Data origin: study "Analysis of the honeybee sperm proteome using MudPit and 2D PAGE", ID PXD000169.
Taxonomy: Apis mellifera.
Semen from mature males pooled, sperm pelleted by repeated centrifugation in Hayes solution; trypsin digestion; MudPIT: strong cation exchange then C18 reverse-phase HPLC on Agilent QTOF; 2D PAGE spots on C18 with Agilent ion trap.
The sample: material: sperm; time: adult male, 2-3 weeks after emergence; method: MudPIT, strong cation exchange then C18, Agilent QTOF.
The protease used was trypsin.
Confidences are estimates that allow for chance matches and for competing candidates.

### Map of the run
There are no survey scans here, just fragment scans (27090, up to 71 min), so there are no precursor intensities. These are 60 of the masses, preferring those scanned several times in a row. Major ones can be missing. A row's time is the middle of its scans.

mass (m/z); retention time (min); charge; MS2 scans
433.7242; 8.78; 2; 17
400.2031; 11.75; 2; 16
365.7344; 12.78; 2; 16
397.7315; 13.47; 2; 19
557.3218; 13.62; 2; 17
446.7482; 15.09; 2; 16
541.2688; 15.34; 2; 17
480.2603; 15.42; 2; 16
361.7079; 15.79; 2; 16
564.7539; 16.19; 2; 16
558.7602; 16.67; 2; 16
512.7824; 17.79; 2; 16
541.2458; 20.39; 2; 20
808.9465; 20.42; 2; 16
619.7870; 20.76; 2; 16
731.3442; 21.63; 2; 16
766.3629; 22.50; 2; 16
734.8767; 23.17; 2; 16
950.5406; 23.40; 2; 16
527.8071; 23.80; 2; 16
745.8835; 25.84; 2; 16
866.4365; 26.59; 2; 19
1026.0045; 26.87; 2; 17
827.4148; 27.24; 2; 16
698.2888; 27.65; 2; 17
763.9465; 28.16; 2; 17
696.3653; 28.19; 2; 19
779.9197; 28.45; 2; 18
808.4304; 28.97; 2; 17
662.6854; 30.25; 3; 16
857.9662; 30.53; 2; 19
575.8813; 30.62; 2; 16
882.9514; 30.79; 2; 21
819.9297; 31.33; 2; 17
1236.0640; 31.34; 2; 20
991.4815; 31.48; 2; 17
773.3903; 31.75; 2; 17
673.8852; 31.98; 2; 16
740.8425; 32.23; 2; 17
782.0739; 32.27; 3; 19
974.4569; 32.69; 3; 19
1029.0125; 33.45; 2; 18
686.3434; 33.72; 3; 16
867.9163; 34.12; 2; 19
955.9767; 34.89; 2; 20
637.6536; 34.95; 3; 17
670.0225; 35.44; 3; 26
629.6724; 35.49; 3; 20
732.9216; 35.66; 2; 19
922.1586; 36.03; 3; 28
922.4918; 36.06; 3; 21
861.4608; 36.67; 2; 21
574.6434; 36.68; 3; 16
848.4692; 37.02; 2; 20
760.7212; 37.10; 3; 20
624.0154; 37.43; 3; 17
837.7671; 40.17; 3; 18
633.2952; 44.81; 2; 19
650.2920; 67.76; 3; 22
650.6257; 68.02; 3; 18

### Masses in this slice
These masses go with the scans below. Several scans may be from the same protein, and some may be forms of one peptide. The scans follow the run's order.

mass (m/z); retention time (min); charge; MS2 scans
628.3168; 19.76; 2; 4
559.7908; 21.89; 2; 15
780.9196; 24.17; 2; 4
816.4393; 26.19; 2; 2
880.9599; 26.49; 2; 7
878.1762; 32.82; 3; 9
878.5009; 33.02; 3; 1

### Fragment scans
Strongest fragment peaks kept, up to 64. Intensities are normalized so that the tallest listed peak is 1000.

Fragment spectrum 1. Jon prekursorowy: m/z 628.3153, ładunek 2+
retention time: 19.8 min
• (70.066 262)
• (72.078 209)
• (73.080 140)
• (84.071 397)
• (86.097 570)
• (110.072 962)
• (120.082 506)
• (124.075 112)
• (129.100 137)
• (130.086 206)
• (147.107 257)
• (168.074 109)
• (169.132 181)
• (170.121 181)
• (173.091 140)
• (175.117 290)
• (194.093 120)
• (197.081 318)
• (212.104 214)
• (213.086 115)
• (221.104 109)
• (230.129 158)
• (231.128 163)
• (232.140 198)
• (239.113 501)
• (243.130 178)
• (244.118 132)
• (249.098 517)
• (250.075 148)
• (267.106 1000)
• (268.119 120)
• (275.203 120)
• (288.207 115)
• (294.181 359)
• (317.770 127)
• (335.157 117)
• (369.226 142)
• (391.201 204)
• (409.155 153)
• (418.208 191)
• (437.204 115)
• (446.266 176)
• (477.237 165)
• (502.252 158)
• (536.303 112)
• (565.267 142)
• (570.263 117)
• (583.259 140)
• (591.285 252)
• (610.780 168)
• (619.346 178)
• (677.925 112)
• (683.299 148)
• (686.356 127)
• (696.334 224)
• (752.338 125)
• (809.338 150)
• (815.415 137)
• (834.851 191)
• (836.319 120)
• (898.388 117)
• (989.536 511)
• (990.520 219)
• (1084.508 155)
Sequence: HEPNLEELFK
Chance of being right: 0.99
From: Uncharacterized protein LOC551661 (LOC551661, A0A7M7R7T4)
Peak annotations:
• (70.066 262) imm P
• (72.078 209) ?
• (73.080 140) ?
• (84.071 397) ?
• (86.097 570) imm L/I
• (110.072 962) imm H
• (120.082 506) imm F
• (124.075 112) ?
• (129.100 137) y1-H2O
• (130.086 206) y1-NH3
• (147.107 257) y1
• (168.074 109) ?
• (169.132 181) ?
• (170.121 181) ?
• (173.091 140) ?
• (175.117 290) ?
• (194.093 120) ?
• (197.081 318) ?
• (212.104 214) internal PN
• (213.086 115) ?
• (221.104 109) ?
• (230.129 158) ?
• (231.128 163) ?
• (232.140 198) ?
• (239.113 501) a2
• (243.130 178) internal LE
• (244.118 132) ?
• (249.098 517) b2-H2O
• (250.075 148) ?
• (267.106 1000) b2
• (268.119 120) ?
• (275.203 120) ?
• (288.207 115) ?
• (294.181 359) y2
• (317.770 127) ?
• (335.157 117) ?
• (369.226 142) ?
• (391.201 204) ?
• (409.155 153) ?
• (418.208 191) ?
• (437.204 115) ?
• (446.266 176) ?
• (477.237 165) ?
• (502.252 158) ?
• (536.303 112) y4
• (565.267 142) ?
• (570.263 117) ?
• (583.259 140) internal PNLEE
• (591.285 252) b5
• (610.780 168) ?
• (619.346 178) ?
• (677.925 112) ?
• (683.299 148) ?
• (686.356 127) ?
• (696.334 224) ?
• (752.338 125) ?
• (809.338 150) ?
• (815.415 137) ?
• (834.851 191) ?
• (836.319 120) ?
• (898.388 117) ?
• (989.536 511) y8
• (990.520 219) ?
• (1084.508 155) ?

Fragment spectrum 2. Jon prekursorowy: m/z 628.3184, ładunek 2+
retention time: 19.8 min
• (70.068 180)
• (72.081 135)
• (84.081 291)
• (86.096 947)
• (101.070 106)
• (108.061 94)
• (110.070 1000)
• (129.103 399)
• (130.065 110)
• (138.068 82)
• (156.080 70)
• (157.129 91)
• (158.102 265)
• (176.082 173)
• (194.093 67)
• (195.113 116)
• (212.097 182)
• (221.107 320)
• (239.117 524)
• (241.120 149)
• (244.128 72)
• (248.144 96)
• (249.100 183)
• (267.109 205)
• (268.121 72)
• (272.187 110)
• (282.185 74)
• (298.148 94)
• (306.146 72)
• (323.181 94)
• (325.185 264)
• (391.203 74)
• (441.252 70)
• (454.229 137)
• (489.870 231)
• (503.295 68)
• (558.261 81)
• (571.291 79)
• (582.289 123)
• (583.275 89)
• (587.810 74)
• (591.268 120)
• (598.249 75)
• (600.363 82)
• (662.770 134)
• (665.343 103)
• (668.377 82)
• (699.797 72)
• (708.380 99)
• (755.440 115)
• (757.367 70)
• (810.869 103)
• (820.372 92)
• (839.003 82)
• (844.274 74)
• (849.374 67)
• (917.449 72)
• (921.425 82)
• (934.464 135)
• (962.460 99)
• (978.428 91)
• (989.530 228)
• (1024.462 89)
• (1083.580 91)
Sequence: HEPNLEELFK
Chance of being right: 0.85
From: Uncharacterized protein LOC551661 (LOC551661, A0A7M7R7T4)
Peak annotations:
• (70.068 180) ?
• (72.081 135) ?
• (84.081 291) imm K-NH3
• (86.096 947) imm L/I
• (101.070 106) ?
• (108.061 94) ?
• (110.070 1000) imm H
• (129.103 399) y1-H2O
• (130.065 110) ?
• (138.068 82) ?
• (156.080 70) ?
• (157.129 91) ?
• (158.102 265) ?
• (176.082 173) ?
• (194.093 67) ?
• (195.113 116) ?
• (212.097 182) ?
• (221.107 320) ?
• (239.117 524) a2
• (241.120 149) ?
• (244.128 72) ?
• (248.144 96) ?
• (249.100 183) b2-H2O
• (267.109 205) b2
• (268.121 72) ?
• (272.187 110) ?
• (282.185 74) ?
• (298.148 94) ?
• (306.146 72) ?
• (323.181 94) ?
• (325.185 264) internal PNL
• (391.203 74) ?
• (441.252 70) ?
• (454.229 137) internal EPNL
• (489.870 231) ?
• (503.295 68) ?
• (558.261 81) ?
• (571.291 79) ?
• (582.289 123) ?
• (583.275 89) internal PNLEE
• (587.810 74) ?
• (591.268 120) ?
• (598.249 75) ?
• (600.363 82) ?
• (662.770 134) ?
• (665.343 103) y5
• (668.377 82) ?
• (699.797 72) ?
• (708.380 99) ?
• (755.440 115) ?
• (757.367 70) ?
• (810.869 103) ?
• (820.372 92) ?
• (839.003 82) ?
• (844.274 74) ?
• (849.374 67) b7
• (917.449 72) ?
• (921.425 82) ?
• (934.464 135) a8
• (962.460 99) b8
• (978.428 91) ?
• (989.530 228) y8
• (1024.462 89) ?
• (1083.580 91) ?

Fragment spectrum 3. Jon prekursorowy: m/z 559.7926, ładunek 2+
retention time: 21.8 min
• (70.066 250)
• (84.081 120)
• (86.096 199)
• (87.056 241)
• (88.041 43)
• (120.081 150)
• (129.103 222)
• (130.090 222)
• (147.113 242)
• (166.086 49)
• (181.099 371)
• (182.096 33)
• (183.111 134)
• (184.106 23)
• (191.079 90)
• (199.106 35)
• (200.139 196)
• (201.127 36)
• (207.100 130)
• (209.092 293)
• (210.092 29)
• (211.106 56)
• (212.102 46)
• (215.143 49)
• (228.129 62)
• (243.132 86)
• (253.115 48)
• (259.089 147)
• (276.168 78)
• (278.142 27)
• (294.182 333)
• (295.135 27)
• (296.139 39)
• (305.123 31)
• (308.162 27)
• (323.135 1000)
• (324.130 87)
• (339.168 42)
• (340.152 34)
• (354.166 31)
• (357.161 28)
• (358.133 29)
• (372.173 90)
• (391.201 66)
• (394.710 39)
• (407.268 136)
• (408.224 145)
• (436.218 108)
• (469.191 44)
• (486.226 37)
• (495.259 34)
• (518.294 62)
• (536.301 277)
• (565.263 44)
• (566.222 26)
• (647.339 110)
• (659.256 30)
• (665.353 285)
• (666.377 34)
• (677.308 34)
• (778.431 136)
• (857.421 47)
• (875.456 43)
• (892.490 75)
Sequence: EPNLEELFK
Chance of being right: 0.99
From: Uncharacterized protein LOC551661 (LOC551661, A0A7M7R7T4)
Peak annotations:
• (70.066 250) imm P
• (84.081 120) imm K-NH3
• (86.096 199) imm L/I
• (87.056 241) imm N
• (88.041 43) ?
• (120.081 150) imm F
• (129.103 222) y1-H2O
• (130.090 222) y1-NH3
• (147.113 242) y1
• (166.086 49) ?
• (181.099 371) ?
• (182.096 33) ?
• (183.111 134) ?
• (184.106 23) internal PN-CO
• (191.079 90) ?
• (199.106 35) a2
• (200.139 196) ?
• (201.127 36) ?
• (207.100 130) ?
• (209.092 293) b2-H2O
• (210.092 29) b2-H2O 13C
• (211.106 56) ?
• (212.102 46) internal PN
• (215.143 49) internal LE-CO
• (228.129 62) ?
• (243.132 86) internal LE
• (253.115 48) ?
• (259.089 147) internal EE
• (276.168 78) y2-H2O
• (278.142 27) ?
• (294.182 333) y2
• (295.135 27) ?
• (296.139 39) ?
• (305.123 31) ?
• (308.162 27) ?
• (323.135 1000) b3-H2O
• (324.130 87) b3-NH3
• (339.168 42) ?
• (340.152 34) ?
• (354.166 31) internal LEE-H2O
• (357.161 28) ?
• (358.133 29) ?
• (372.173 90) internal LEE
• (391.201 66) ?
• (394.710 39) ?
• (407.268 136) y3
• (408.224 145) ?
• (436.218 108) b4-H2O
• (469.191 44) ?
• (486.226 37) internal NLEE
• (495.259 34) y8^2+
• (518.294 62) y4-H2O
• (536.301 277) y4
• (565.263 44) b5-H2O
• (566.222 26) ?
• (647.339 110) y5-H2O
• (659.256 30) ?
• (665.353 285) y5
• (666.377 34) ?
• (677.308 34) ?
• (778.431 136) y6
• (857.421 47) ?
• (875.456 43) y7-NH3
• (892.490 75) y7

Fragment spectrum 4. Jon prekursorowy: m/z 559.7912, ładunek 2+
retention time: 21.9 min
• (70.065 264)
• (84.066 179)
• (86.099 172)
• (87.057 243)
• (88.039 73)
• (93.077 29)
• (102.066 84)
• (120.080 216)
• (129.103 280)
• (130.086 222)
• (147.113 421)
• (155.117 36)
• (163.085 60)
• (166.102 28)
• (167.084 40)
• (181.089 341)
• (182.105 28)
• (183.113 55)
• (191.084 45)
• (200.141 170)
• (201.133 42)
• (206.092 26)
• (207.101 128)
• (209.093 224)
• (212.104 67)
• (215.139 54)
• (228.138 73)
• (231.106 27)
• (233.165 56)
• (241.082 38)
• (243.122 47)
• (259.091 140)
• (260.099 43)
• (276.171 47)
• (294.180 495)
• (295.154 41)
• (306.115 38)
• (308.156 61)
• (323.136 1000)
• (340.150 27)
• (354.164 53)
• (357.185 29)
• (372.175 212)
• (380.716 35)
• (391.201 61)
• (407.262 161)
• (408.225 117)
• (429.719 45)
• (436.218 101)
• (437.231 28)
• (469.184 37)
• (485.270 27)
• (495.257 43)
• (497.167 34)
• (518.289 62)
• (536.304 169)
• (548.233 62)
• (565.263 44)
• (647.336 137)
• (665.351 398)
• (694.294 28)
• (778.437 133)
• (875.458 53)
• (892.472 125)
Same precursor as scan 3 and at about the same time. Recurring here: scan 3's y1, y2, y3, y4, y5, y6, y7 and y8^2+.
Sequence: EPNLEELFK
Chance of being right: 0.99
From: Uncharacterized protein LOC551661 (LOC551661, A0A7M7R7T4)
Peak annotations:
• (70.065 264) imm P
• (84.066 179) ?
• (86.099 172) imm L/I
• (87.057 243) imm N
• (88.039 73) ?
• (93.077 29) ?
• (102.066 84) ?
• (120.080 216) imm F
• (129.103 280) y1-H2O
• (130.086 222) y1-NH3
• (147.113 421) y1
• (155.117 36) ?
• (163.085 60) ?
• (166.102 28) ?
• (167.084 40) ?
• (181.089 341) ?
• (182.105 28) ?
• (183.113 55) ?
• (191.084 45) ?
• (200.141 170) ?
• (201.133 42) ?
• (206.092 26) ?
• (207.101 128) ?
• (209.093 224) b2-H2O
• (212.104 67) internal PN
• (215.139 54) ?
• (228.138 73) ?
• (231.106 27) ?
• (233.165 56) ?
• (241.082 38) internal EE-H2O
• (243.122 47) ?
• (259.091 140) internal EE
• (260.099 43) internal EE 13C
• (276.171 47) y2-H2O
• (294.180 495) y2
• (295.154 41) ?
• (306.115 38) ?
• (308.156 61) ?
• (323.136 1000) b3-H2O
• (340.150 27) ?
• (354.164 53) internal LEE-H2O
• (357.185 29) ?
• (372.175 212) internal LEE
• (380.716 35) y6-H2O^2+
• (391.201 61) ?
• (407.262 161) y3
• (408.225 117) ?
• (429.719 45) ?
• (436.218 101) b4-H2O
• (437.231 28) ?
• (469.184 37) ?
• (485.270 27) ?
• (495.257 43) y8^2+
• (497.167 34) ?
• (518.289 62) y4-H2O
• (536.304 169) y4
• (548.233 62) ?
• (565.263 44) b5-H2O
• (647.336 137) y5-H2O
• (665.351 398) y5
• (694.294 28) b6-H2O
• (778.437 133) y6
• (875.458 53) y7-NH3
• (892.472 125) y7

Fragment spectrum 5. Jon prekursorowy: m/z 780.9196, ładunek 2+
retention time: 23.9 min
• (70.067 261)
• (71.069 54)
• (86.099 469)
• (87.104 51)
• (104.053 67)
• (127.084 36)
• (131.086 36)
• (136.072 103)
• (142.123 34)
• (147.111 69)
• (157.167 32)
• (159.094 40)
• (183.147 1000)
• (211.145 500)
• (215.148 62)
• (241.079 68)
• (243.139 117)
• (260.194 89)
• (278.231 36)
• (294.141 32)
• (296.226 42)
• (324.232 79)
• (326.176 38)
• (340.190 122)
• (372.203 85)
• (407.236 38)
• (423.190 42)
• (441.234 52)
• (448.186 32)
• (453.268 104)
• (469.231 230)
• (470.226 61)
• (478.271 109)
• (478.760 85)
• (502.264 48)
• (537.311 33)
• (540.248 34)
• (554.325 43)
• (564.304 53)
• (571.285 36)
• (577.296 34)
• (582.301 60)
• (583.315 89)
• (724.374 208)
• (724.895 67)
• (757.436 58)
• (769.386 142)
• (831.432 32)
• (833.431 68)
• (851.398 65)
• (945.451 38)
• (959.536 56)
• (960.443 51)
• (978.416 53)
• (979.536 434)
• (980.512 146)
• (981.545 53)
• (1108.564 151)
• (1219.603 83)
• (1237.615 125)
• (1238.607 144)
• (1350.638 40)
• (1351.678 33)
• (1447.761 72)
Sequence: LPIEEPLYQSMLK
Chance of being right: 0.99
From: Uncharacterized protein LOC551661 (LOC551661, A0A7M7R7T4)
Peak annotations:
• (70.067 261) imm P
• (71.069 54) imm P 13C
• (86.099 469) imm L/I
• (87.104 51) imm L/I 13C
• (104.053 67) imm M
• (127.084 36) ?
• (131.086 36) ?
• (136.072 103) ?
• (142.123 34) ?
• (147.111 69) y1
• (157.167 32) ?
• (159.094 40) ?
• (183.147 1000) a2
• (211.145 500) b2
• (215.148 62) ?
• (241.079 68) ?
• (243.139 117) ?
• (260.194 89) y2
• (278.231 36) ?
• (294.141 32) ?
• (296.226 42) a3
• (324.232 79) b3
• (326.176 38) ?
• (340.190 122) internal PIE
• (372.203 85) ?
• (407.236 38) ?
• (423.190 42) ?
• (441.234 52) ?
• (448.186 32) ?
• (453.268 104) b4
• (469.231 230) internal PIEE
• (470.226 61) internal PIEE 13C
• (478.271 109) y4
• (478.760 85) ?
• (502.264 48) internal PLYQ
• (537.311 33) ?
• (540.248 34) ?
• (554.325 43) ?
• (564.304 53) b5-H2O
• (571.285 36) ?
• (577.296 34) ?
• (582.301 60) b5
• (583.315 89) ?
• (724.374 208) y12^2+
• (724.895 67) ?
• (757.436 58) ?
• (769.386 142) y6
• (831.432 32) ?
• (833.431 68) ?
• (851.398 65) ?
• (945.451 38) ?
• (959.536 56) ?
• (960.443 51) ?
• (978.416 53) ?
• (979.536 434) y8
• (980.512 146) ?
• (981.545 53) ?
• (1108.564 151) y9
• (1219.603 83) y10-H2O
• (1237.615 125) y10
• (1238.607 144) y10 13C
• (1350.638 40) y11
• (1351.678 33) ?
• (1447.761 72) y12

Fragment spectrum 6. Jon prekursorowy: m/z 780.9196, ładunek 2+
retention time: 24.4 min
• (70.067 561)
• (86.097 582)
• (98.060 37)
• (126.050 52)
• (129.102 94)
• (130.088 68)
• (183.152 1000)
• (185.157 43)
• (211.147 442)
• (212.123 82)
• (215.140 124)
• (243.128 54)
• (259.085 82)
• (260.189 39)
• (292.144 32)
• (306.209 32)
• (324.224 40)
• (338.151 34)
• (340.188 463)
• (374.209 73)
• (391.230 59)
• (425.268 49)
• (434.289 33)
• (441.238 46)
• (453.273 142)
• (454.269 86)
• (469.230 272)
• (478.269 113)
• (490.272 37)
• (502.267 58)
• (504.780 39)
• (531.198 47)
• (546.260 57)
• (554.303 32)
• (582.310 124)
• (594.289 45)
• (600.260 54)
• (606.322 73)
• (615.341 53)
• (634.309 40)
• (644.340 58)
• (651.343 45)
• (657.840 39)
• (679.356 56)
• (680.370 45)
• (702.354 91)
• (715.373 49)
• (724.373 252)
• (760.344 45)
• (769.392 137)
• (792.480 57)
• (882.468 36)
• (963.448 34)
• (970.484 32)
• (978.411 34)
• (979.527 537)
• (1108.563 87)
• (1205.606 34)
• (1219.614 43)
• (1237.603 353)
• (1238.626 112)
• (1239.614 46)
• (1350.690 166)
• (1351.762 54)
The same precursor as scan 5 and at about the same time. Shared peaks include scan 5's b5, y2, y4, y6, y8, y9, y10 and y12^2+.
Sequence: LPIEEPLYQSMLK
Chance of being right: 0.99
From: Uncharacterized protein LOC551661 (LOC551661, A0A7M7R7T4)
Peak annotations:
• (70.067 561) imm P
• (86.097 582) imm L/I
• (98.060 37) ?
• (126.050 52) ?
• (129.102 94) y1-H2O
• (130.088 68) y1-NH3
• (183.152 1000) a2
• (185.157 43) ?
• (211.147 442) b2
• (212.123 82) ?
• (215.140 124) internal IE-CO
• (243.128 54) internal IE
• (259.085 82) ?
• (260.189 39) y2
• (292.144 32) ?
• (306.209 32) b3-H2O
• (324.224 40) b3
• (338.151 34) ?
• (340.188 463) internal PIE
• (374.209 73) y3-NH3
• (391.230 59) y3
• (425.268 49) a4
• (434.289 33) ?
• (441.238 46) ?
• (453.273 142) b4
• (454.269 86) b4 13C
• (469.230 272) internal PIEE
• (478.269 113) y4
• (490.272 37) y8^2+
• (502.267 58) internal PLYQ
• (504.780 39) ?
• (531.198 47) ?
• (546.260 57) y9-NH3^2+
• (554.303 32) ?
• (582.310 124) b5
• (594.289 45) ?
• (600.260 54) ?
• (606.322 73) y5
• (615.341 53) ?
• (634.309 40) ?
• (644.340 58) ?
• (651.343 45) ?
• (657.840 39) ?
• (679.356 56) b6
• (680.370 45) b6 13C
• (702.354 91) ?
• (715.373 49) y12-H2O^2+
• (724.373 252) y12^2+
• (760.344 45) ?
• (769.392 137) y6
• (792.480 57) ?
• (882.468 36) y7
• (963.448 34) ?
• (970.484 32) ?
• (978.411 34) ?
• (979.527 537) y8
• (1108.563 87) y9
• (1205.606 34) ?
• (1219.614 43) y10-H2O
• (1237.603 353) y10
• (1238.626 112) y10 13C
• (1239.614 46) y10 13C2
• (1350.690 166) y11
• (1351.762 54) ?

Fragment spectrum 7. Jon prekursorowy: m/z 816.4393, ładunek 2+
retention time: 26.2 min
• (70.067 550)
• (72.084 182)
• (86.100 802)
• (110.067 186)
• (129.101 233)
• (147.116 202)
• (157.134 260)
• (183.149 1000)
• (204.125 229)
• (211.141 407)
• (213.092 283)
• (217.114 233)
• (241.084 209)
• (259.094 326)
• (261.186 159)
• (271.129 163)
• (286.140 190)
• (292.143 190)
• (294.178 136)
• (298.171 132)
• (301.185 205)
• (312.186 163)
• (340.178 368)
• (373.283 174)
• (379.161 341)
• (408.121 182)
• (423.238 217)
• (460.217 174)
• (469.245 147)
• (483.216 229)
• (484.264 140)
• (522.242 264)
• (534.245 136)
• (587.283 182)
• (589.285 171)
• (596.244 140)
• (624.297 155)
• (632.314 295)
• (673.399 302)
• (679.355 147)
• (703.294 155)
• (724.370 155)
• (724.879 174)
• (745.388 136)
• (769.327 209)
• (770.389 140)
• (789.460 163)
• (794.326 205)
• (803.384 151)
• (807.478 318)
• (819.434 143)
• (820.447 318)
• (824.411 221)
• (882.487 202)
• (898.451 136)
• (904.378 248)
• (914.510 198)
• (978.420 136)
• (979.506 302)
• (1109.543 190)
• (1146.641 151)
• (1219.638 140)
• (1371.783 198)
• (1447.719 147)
Compared with scan 6, this peptide measures about 71.04 Da heavier. The peaks in common include that scan's y7, y8 and y12^2+.
Sequence: ALPIEEPLYQSMLK
Chance of being right: 0.75
From: Uncharacterized protein LOC551661 (LOC551661, A0A7M7R7T4), if the peptide is right
Peak annotations:
• (70.067 550) imm P
• (72.084 182) ?
• (86.100 802) ?
• (110.067 186) ?
• (129.101 233) y1-H2O
• (147.116 202) y1
• (157.134 260) a2
• (183.149 1000) ?
• (204.125 229) ?
• (211.141 407) ?
• (213.092 283) ?
• (217.114 233) ?
• (241.084 209) ?
• (259.094 326) ?
• (261.186 159) ?
• (271.129 163) ?
• (286.140 190) ?
• (292.143 190) ?
• (294.178 136) ?
• (298.171 132) ?
• (301.185 205) ?
• (312.186 163) ?
• (340.178 368) ?
• (373.283 174) ?
• (379.161 341) ?
• (408.121 182) ?
• (423.238 217) ?
• (460.217 174) ?
• (469.245 147) ?
• (483.216 229) ?
• (484.264 140) ?
• (522.242 264) ?
• (534.245 136) ?
• (587.283 182) ?
• (589.285 171) y5-NH3
• (596.244 140) ?
• (624.297 155) ?
• (632.314 295) ?
• (673.399 302) ?
• (679.355 147) ?
• (703.294 155) ?
• (724.370 155) y12^2+
• (724.879 174) y12^2+ 13C
• (745.388 136) ?
• (769.327 209) ?
• (770.389 140) ?
• (789.460 163) ?
• (794.326 205) ?
• (803.384 151) ?
• (807.478 318) ?
• (819.434 143) ?
• (820.447 318) ?
• (824.411 221) ?
• (882.487 202) y7
• (898.451 136) ?
• (904.378 248) ?
• (914.510 198) ?
• (978.420 136) ?
• (979.506 302) y8
• (1109.543 190) ?
• (1146.641 151) ?
• (1219.638 140) y10-H2O
• (1371.783 198) ?
• (1447.719 147) y12

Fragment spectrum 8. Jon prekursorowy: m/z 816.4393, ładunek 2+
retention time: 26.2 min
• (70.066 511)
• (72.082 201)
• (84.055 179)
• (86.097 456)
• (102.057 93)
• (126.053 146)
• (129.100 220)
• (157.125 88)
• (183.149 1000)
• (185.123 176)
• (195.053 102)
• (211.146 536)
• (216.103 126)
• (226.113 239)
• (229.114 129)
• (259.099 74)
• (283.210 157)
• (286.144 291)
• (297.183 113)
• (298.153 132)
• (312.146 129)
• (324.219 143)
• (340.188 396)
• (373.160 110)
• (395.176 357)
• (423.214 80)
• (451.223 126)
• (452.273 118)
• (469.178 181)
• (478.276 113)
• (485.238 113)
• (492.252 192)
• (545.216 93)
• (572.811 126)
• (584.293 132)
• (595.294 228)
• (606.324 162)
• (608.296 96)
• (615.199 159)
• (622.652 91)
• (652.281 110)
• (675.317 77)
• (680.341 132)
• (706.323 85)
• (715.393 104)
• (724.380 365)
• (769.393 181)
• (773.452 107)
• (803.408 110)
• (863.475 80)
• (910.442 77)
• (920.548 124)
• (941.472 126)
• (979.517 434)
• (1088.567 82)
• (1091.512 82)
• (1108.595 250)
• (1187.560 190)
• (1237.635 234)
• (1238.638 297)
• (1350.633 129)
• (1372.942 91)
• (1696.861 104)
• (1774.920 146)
Relative to scan 5, this peptide measures about 71.04 Da heavier. The peaks in common include scan 5's y4, y6, y8, y10 and y12^2+.
Sequence: ALPIEEPLYQSMLK
Chance of being right: 0.99
From: Uncharacterized protein LOC551661 (LOC551661, A0A7M7R7T4)
Peak annotations:
• (70.066 511) imm P
• (72.082 201) ?
• (84.055 179) ?
• (86.097 456) imm L/I
• (102.057 93) imm E
• (126.053 146) ?
• (129.100 220) y1-H2O
• (157.125 88) ?
• (183.149 1000) ?
• (185.123 176) b2
• (195.053 102) ?
• (211.146 536) ?
• (216.103 126) ?
• (226.113 239) ?
• (229.114 129) ?
• (259.099 74) ?
• (283.210 157) ?
• (286.144 291) ?
• (297.183 113) ?
• (298.153 132) ?
• (312.146 129) ?
• (324.219 143) ?
• (340.188 396) internal PIE
• (373.160 110) ?
• (395.176 357) ?
• (423.214 80) ?
• (451.223 126) ?
• (452.273 118) ?
• (469.178 181) ?
• (478.276 113) y4
• (485.238 113) ?
• (492.252 192) internal LYQS
• (545.216 93) ?
• (572.811 126) ?
• (584.293 132) ?
• (595.294 228) ?
• (606.324 162) y5
• (608.296 96) ?
• (615.199 159) ?
• (622.652 91) ?
• (652.281 110) ?
• (675.317 77) ?
• (680.341 132) ?
• (706.323 85) ?
• (715.393 104) y12-H2O^2+
• (724.380 365) y12^2+
• (769.393 181) y6
• (773.452 107) ?
• (803.408 110) ?
• (863.475 80) b8
• (910.442 77) ?
• (920.548 124) ?
• (941.472 126) ?
• (979.517 434) y8
• (1088.567 82) ?
• (1091.512 82) y9-NH3
• (1108.595 250) y9
• (1187.560 190) ?
• (1237.635 234) y10
• (1238.638 297) y10 13C
• (1350.633 129) ?
• (1372.942 91) ?
• (1696.861 104) ?
• (1774.920 146) ?

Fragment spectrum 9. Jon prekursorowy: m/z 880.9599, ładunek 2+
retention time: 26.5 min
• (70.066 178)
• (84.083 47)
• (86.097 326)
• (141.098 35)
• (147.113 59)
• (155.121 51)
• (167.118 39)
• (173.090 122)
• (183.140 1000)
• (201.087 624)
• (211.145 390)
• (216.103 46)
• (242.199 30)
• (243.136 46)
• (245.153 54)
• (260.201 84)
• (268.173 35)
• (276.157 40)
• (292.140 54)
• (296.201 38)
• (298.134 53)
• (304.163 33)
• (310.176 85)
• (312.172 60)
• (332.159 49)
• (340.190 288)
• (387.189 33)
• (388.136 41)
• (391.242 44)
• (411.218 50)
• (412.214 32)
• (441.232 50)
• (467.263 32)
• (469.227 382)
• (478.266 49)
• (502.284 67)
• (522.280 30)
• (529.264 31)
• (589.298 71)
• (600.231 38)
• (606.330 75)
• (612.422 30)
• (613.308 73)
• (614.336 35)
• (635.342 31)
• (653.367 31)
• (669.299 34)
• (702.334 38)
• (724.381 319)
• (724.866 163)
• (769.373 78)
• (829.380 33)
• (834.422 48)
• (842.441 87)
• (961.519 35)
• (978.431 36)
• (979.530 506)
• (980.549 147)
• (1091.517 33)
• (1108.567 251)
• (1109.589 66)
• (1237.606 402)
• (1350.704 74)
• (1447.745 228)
Against scan 8, this peptide measures about 129.04 Da heavier. Recurring here: scan 8's y4, y5, y8 and y12^2+.
Sequence: EALPIEEPLYQSMLK
Chance of being right: 0.99
From: Uncharacterized protein LOC551661 (LOC551661, A0A7M7R7T4)
Peak annotations:
• (70.066 178) imm P
• (84.083 47) imm K-NH3
• (86.097 326) imm L/I
• (141.098 35) ?
• (147.113 59) y1
• (155.121 51) ?
• (167.118 39) ?
• (173.090 122) a2
• (183.140 1000) ?
• (201.087 624) b2
• (211.145 390) internal LP
• (216.103 46) ?
• (242.199 30) ?
• (243.136 46) internal IE
• (245.153 54) ?
• (260.201 84) y2
• (268.173 35) ?
• (276.157 40) ?
• (292.140 54) ?
• (296.201 38) ?
• (298.134 53) ?
• (304.163 33) ?
• (310.176 85) ?
• (312.172 60) ?
• (332.159 49) ?
• (340.190 288) internal PIE
• (387.189 33) ?
• (388.136 41) ?
• (391.242 44) y3
• (411.218 50) b4
• (412.214 32) ?
• (441.232 50) ?
• (467.263 32) ?
• (469.227 382) internal PIEE
• (478.266 49) y4
• (502.284 67) ?
• (522.280 30) ?
• (529.264 31) ?
• (589.298 71) y5-NH3
• (600.231 38) ?
• (606.330 75) y5
• (612.422 30) ?
• (613.308 73) ?
• (614.336 35) ?
• (635.342 31) b6-H2O
• (653.367 31) b6
• (669.299 34) ?
• (702.334 38) ?
• (724.381 319) y12^2+
• (724.866 163) ?
• (769.373 78) y6
• (829.380 33) ?
• (834.422 48) ?
• (842.441 87) ?
• (961.519 35) y8-H2O
• (978.431 36) ?
• (979.530 506) y8
• (980.549 147) y8 13C
• (1091.517 33) y9-NH3
• (1108.567 251) y9
• (1109.589 66) y9 13C
• (1237.606 402) y10
• (1350.704 74) y11
• (1447.745 228) y12

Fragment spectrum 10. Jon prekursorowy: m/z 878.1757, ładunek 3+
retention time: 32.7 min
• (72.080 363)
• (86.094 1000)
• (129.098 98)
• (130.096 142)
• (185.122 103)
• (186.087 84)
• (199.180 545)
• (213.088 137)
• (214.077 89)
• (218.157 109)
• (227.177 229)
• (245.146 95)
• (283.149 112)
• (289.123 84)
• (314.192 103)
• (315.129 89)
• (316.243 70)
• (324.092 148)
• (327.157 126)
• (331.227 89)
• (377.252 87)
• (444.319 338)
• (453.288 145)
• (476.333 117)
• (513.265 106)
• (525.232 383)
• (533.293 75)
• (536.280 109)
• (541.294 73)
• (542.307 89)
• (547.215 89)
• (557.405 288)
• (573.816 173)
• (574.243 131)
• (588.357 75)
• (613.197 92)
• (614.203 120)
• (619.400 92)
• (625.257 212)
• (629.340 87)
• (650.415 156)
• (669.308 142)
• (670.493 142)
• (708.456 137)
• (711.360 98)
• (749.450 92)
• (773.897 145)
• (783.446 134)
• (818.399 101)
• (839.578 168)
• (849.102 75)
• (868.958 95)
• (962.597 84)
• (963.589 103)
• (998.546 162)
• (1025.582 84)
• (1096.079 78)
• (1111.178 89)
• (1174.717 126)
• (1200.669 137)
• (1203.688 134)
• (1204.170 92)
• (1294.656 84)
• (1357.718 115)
Sequence: LINAEKPPVVLTDDETNILLILAK
Chance of being right: 0.90
From: Uncharacterized protein LOC551661 (LOC551661, A0A7M7R7T4)
Peak annotations:
• (72.080 363) imm V
• (86.094 1000) imm L/I
• (129.098 98) ?
• (130.096 142) ?
• (185.122 103) ?
• (186.087 84) ?
• (199.180 545) a2
• (213.088 137) ?
• (214.077 89) ?
• (218.157 109) y2
• (227.177 229) b2
• (245.146 95) ?
• (283.149 112) ?
• (289.123 84) ?
• (314.192 103) ?
• (315.129 89) internal NAE
• (316.243 70) ?
• (324.092 148) ?
• (327.157 126) ?
• (331.227 89) y3
• (377.252 87) ?
• (444.319 338) y4
• (453.288 145) ?
• (476.333 117) ?
• (513.265 106) ?
• (525.232 383) ?
• (533.293 75) ?
• (536.280 109) ?
• (541.294 73) b5
• (542.307 89) ?
• (547.215 89) ?
• (557.405 288) y5
• (573.816 173) ?
• (574.243 131) ?
• (588.357 75) ?
• (613.197 92) ?
• (614.203 120) ?
• (619.400 92) ?
• (625.257 212) ?
• (629.340 87) ?
• (650.415 156) ?
• (669.308 142) ?
• (670.493 142) y6
• (708.456 137) ?
• (711.360 98) ?
• (749.450 92) b7-NH3
• (773.897 145) ?
• (783.446 134) ?
• (818.399 101) ?
• (839.578 168) ?
• (849.102 75) ?
• (868.958 95) ?
• (962.597 84) b9
• (963.589 103) ?
• (998.546 162) ?
• (1025.582 84) ?
• (1096.079 78) ?
• (1111.178 89) y20^2+
• (1174.717 126) b11
• (1200.669 137) ?
• (1203.688 134) y22^2+
• (1204.170 92) ?
• (1294.656 84) ?
• (1357.718 115) y12

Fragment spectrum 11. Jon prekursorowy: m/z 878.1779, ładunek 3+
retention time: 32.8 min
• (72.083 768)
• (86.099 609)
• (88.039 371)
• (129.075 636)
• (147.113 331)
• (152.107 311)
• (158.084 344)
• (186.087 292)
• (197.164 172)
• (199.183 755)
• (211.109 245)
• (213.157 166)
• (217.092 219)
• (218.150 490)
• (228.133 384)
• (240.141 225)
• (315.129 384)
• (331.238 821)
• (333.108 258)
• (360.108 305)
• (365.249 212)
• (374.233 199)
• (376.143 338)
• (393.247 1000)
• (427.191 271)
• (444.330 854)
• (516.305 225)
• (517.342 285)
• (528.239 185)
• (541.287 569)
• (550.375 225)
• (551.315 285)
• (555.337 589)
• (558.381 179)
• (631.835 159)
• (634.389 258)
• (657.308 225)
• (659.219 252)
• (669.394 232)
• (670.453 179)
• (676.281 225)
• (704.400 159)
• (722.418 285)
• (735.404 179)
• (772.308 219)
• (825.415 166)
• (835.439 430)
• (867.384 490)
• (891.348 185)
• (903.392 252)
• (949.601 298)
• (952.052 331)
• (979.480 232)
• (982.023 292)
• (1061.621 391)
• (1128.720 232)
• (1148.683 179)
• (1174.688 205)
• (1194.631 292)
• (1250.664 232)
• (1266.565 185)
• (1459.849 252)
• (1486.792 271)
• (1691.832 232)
The same precursor as scan 10 and at about the same time. The peaks in common include that scan's b5, y2 and y4.
Sequence: LINAEKPPVVLTDDETNILLILAK
Chance of being right: 0.90
From: Uncharacterized protein LOC551661 (LOC551661, A0A7M7R7T4)
Peak annotations:
• (72.083 768) imm V
• (86.099 609) imm L/I
• (88.039 371) imm D
• (129.075 636) ?
• (147.113 331) y1
• (152.107 311) ?
• (158.084 344) ?
• (186.087 292) ?
• (197.164 172) ?
• (199.183 755) a2
• (211.109 245) ?
• (213.157 166) ?
• (217.092 219) ?
• (218.150 490) y2
• (228.133 384) ?
• (240.141 225) ?
• (315.129 384) internal NAE
• (331.238 821) y3
• (333.108 258) ?
• (360.108 305) internal DDE
• (365.249 212) ?
• (374.233 199) ?
• (376.143 338) ?
• (393.247 1000) internal PPVV
• (427.191 271) ?
• (444.330 854) y4
• (516.305 225) ?
• (517.342 285) ?
• (528.239 185) ?
• (541.287 569) b5
• (550.375 225) ?
• (551.315 285) ?
• (555.337 589) y10-H2O^2+
• (558.381 179) ?
• (631.835 159) ?
• (634.389 258) ?
• (657.308 225) ?
• (659.219 252) ?
• (669.394 232) b6
• (670.453 179) ?
• (676.281 225) ?
• (704.400 159) ?
• (722.418 285) ?
• (735.404 179) ?
• (772.308 219) ?
• (825.415 166) ?
• (835.439 430) ?
• (867.384 490) ?
• (891.348 185) ?
• (903.392 252) ?
• (949.601 298) ?
• (952.052 331) ?
• (979.480 232) ?
• (982.023 292) b18^2+
• (1061.621 391) b10
• (1128.720 232) ?
• (1148.683 179) ?
• (1174.688 205) b11
• (1194.631 292) y22-H2O^2+
• (1250.664 232) ?
• (1266.565 185) ?
• (1459.849 252) ?
• (1486.792 271) ?
• (1691.832 232) ?

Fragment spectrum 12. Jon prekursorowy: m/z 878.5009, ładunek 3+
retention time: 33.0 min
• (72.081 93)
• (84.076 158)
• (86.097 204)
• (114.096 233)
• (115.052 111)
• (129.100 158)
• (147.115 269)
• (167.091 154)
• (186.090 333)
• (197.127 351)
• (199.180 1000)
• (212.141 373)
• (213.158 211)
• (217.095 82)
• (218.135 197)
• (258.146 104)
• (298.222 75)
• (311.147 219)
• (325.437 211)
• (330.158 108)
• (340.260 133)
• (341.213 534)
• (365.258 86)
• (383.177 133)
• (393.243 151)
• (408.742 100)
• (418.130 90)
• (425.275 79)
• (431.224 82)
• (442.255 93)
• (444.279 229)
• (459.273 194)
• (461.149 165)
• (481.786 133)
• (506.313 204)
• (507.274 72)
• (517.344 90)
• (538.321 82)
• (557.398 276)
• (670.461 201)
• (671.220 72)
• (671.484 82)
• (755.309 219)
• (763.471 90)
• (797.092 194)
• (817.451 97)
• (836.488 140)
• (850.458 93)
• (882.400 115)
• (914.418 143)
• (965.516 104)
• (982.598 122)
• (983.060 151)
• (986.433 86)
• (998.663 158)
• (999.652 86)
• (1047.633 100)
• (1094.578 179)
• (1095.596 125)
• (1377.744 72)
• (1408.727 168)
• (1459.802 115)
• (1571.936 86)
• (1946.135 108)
Sequence: LINAEKPPVVLTDDETN[+0.9840]ILLILAK
Chance of being right: 0.65
From: Uncharacterized protein LOC551661 (LOC551661, A0A7M7R7T4), if the peptide is right
Peak annotations:
• (72.081 93) imm V
• (84.076 158) ?
• (86.097 204) imm L/I
• (114.096 233) ?
• (115.052 111) ?
• (129.100 158) y1-H2O
• (147.115 269) y1
• (167.091 154) ?
• (186.090 333) ?
• (197.127 351) ?
• (199.180 1000) a2
• (212.141 373) ?
• (213.158 211) ?
• (217.095 82) ?
• (218.135 197) ?
• (258.146 104) ?
• (298.222 75) ?
• (311.147 219) ?
• (325.437 211) ?
• (330.158 108) ?
• (340.260 133) internal ILL
• (341.213 534) b3
• (365.258 86) ?
• (383.177 133) ?
• (393.243 151) internal PPVV
• (408.742 100) ?
• (418.130 90) ?
• (425.275 79) ?
• (431.224 82) ?
• (442.255 93) ?
• (444.279 229) ?
• (459.273 194) ?
• (461.149 165) internal TDDE
• (481.786 133) b9^2+
• (506.313 204) ?
• (507.274 72) ?
• (517.344 90) ?
• (538.321 82) ?
• (557.398 276) y5
• (670.461 201) y6
• (671.220 72) ?
• (671.484 82) ?
• (755.309 219) ?
• (763.471 90) ?
• (797.092 194) ?
• (817.451 97) ?
• (836.488 140) y15^2+
• (850.458 93) ?
• (882.400 115) ?
• (914.418 143) ?
• (965.516 104) ?
• (982.598 122) y9-NH3
• (983.060 151) y18^2+
• (986.433 86) ?
• (998.663 158) ?
• (999.652 86) y9
• (1047.633 100) ?
• (1094.578 179) ?
• (1095.596 125) b20^2+
• (1377.744 72) ?
• (1408.727 168) ?
• (1459.802 115) y13
• (1571.936 86) ?
• (1946.135 108) ?

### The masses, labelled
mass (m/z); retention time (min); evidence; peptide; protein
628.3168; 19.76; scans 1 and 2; HEPNLEELFK; Uncharacterized protein LOC551661 (A0A7M7R7T4)
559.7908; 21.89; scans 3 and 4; EPNLEELFK; Uncharacterized protein LOC551661 (A0A7M7R7T4)
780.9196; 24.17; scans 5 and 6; LPIEEPLYQSMLK; Uncharacterized protein LOC551661 (A0A7M7R7T4)
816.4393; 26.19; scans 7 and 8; ALPIEEPLYQSMLK; Uncharacterized protein LOC551661 (A0A7M7R7T4)
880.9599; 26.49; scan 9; EALPIEEPLYQSMLK; Uncharacterized protein LOC551661 (A0A7M7R7T4)
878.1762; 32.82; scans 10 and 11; LINAEKPPVVLTDDETNILLILAK; Uncharacterized protein LOC551661 (A0A7M7R7T4)
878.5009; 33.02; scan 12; LINAEKPPVVLTDDETN[+0.9840]ILLILAK (uncertain); Uncharacterized protein LOC551661 (A0A7M7R7T4), if the peptide is right

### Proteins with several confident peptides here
- Scans 1, 2, 3, 4, 5, 6, 8, 9, 10 and 11: 6 peptides of Uncharacterized protein LOC551661 (LOC551661, A0A7M7R7T4). These scans cover residues 483-497, 501-524 and 647-656 of its 727 residues. Scans 7 and 12 may belong here too.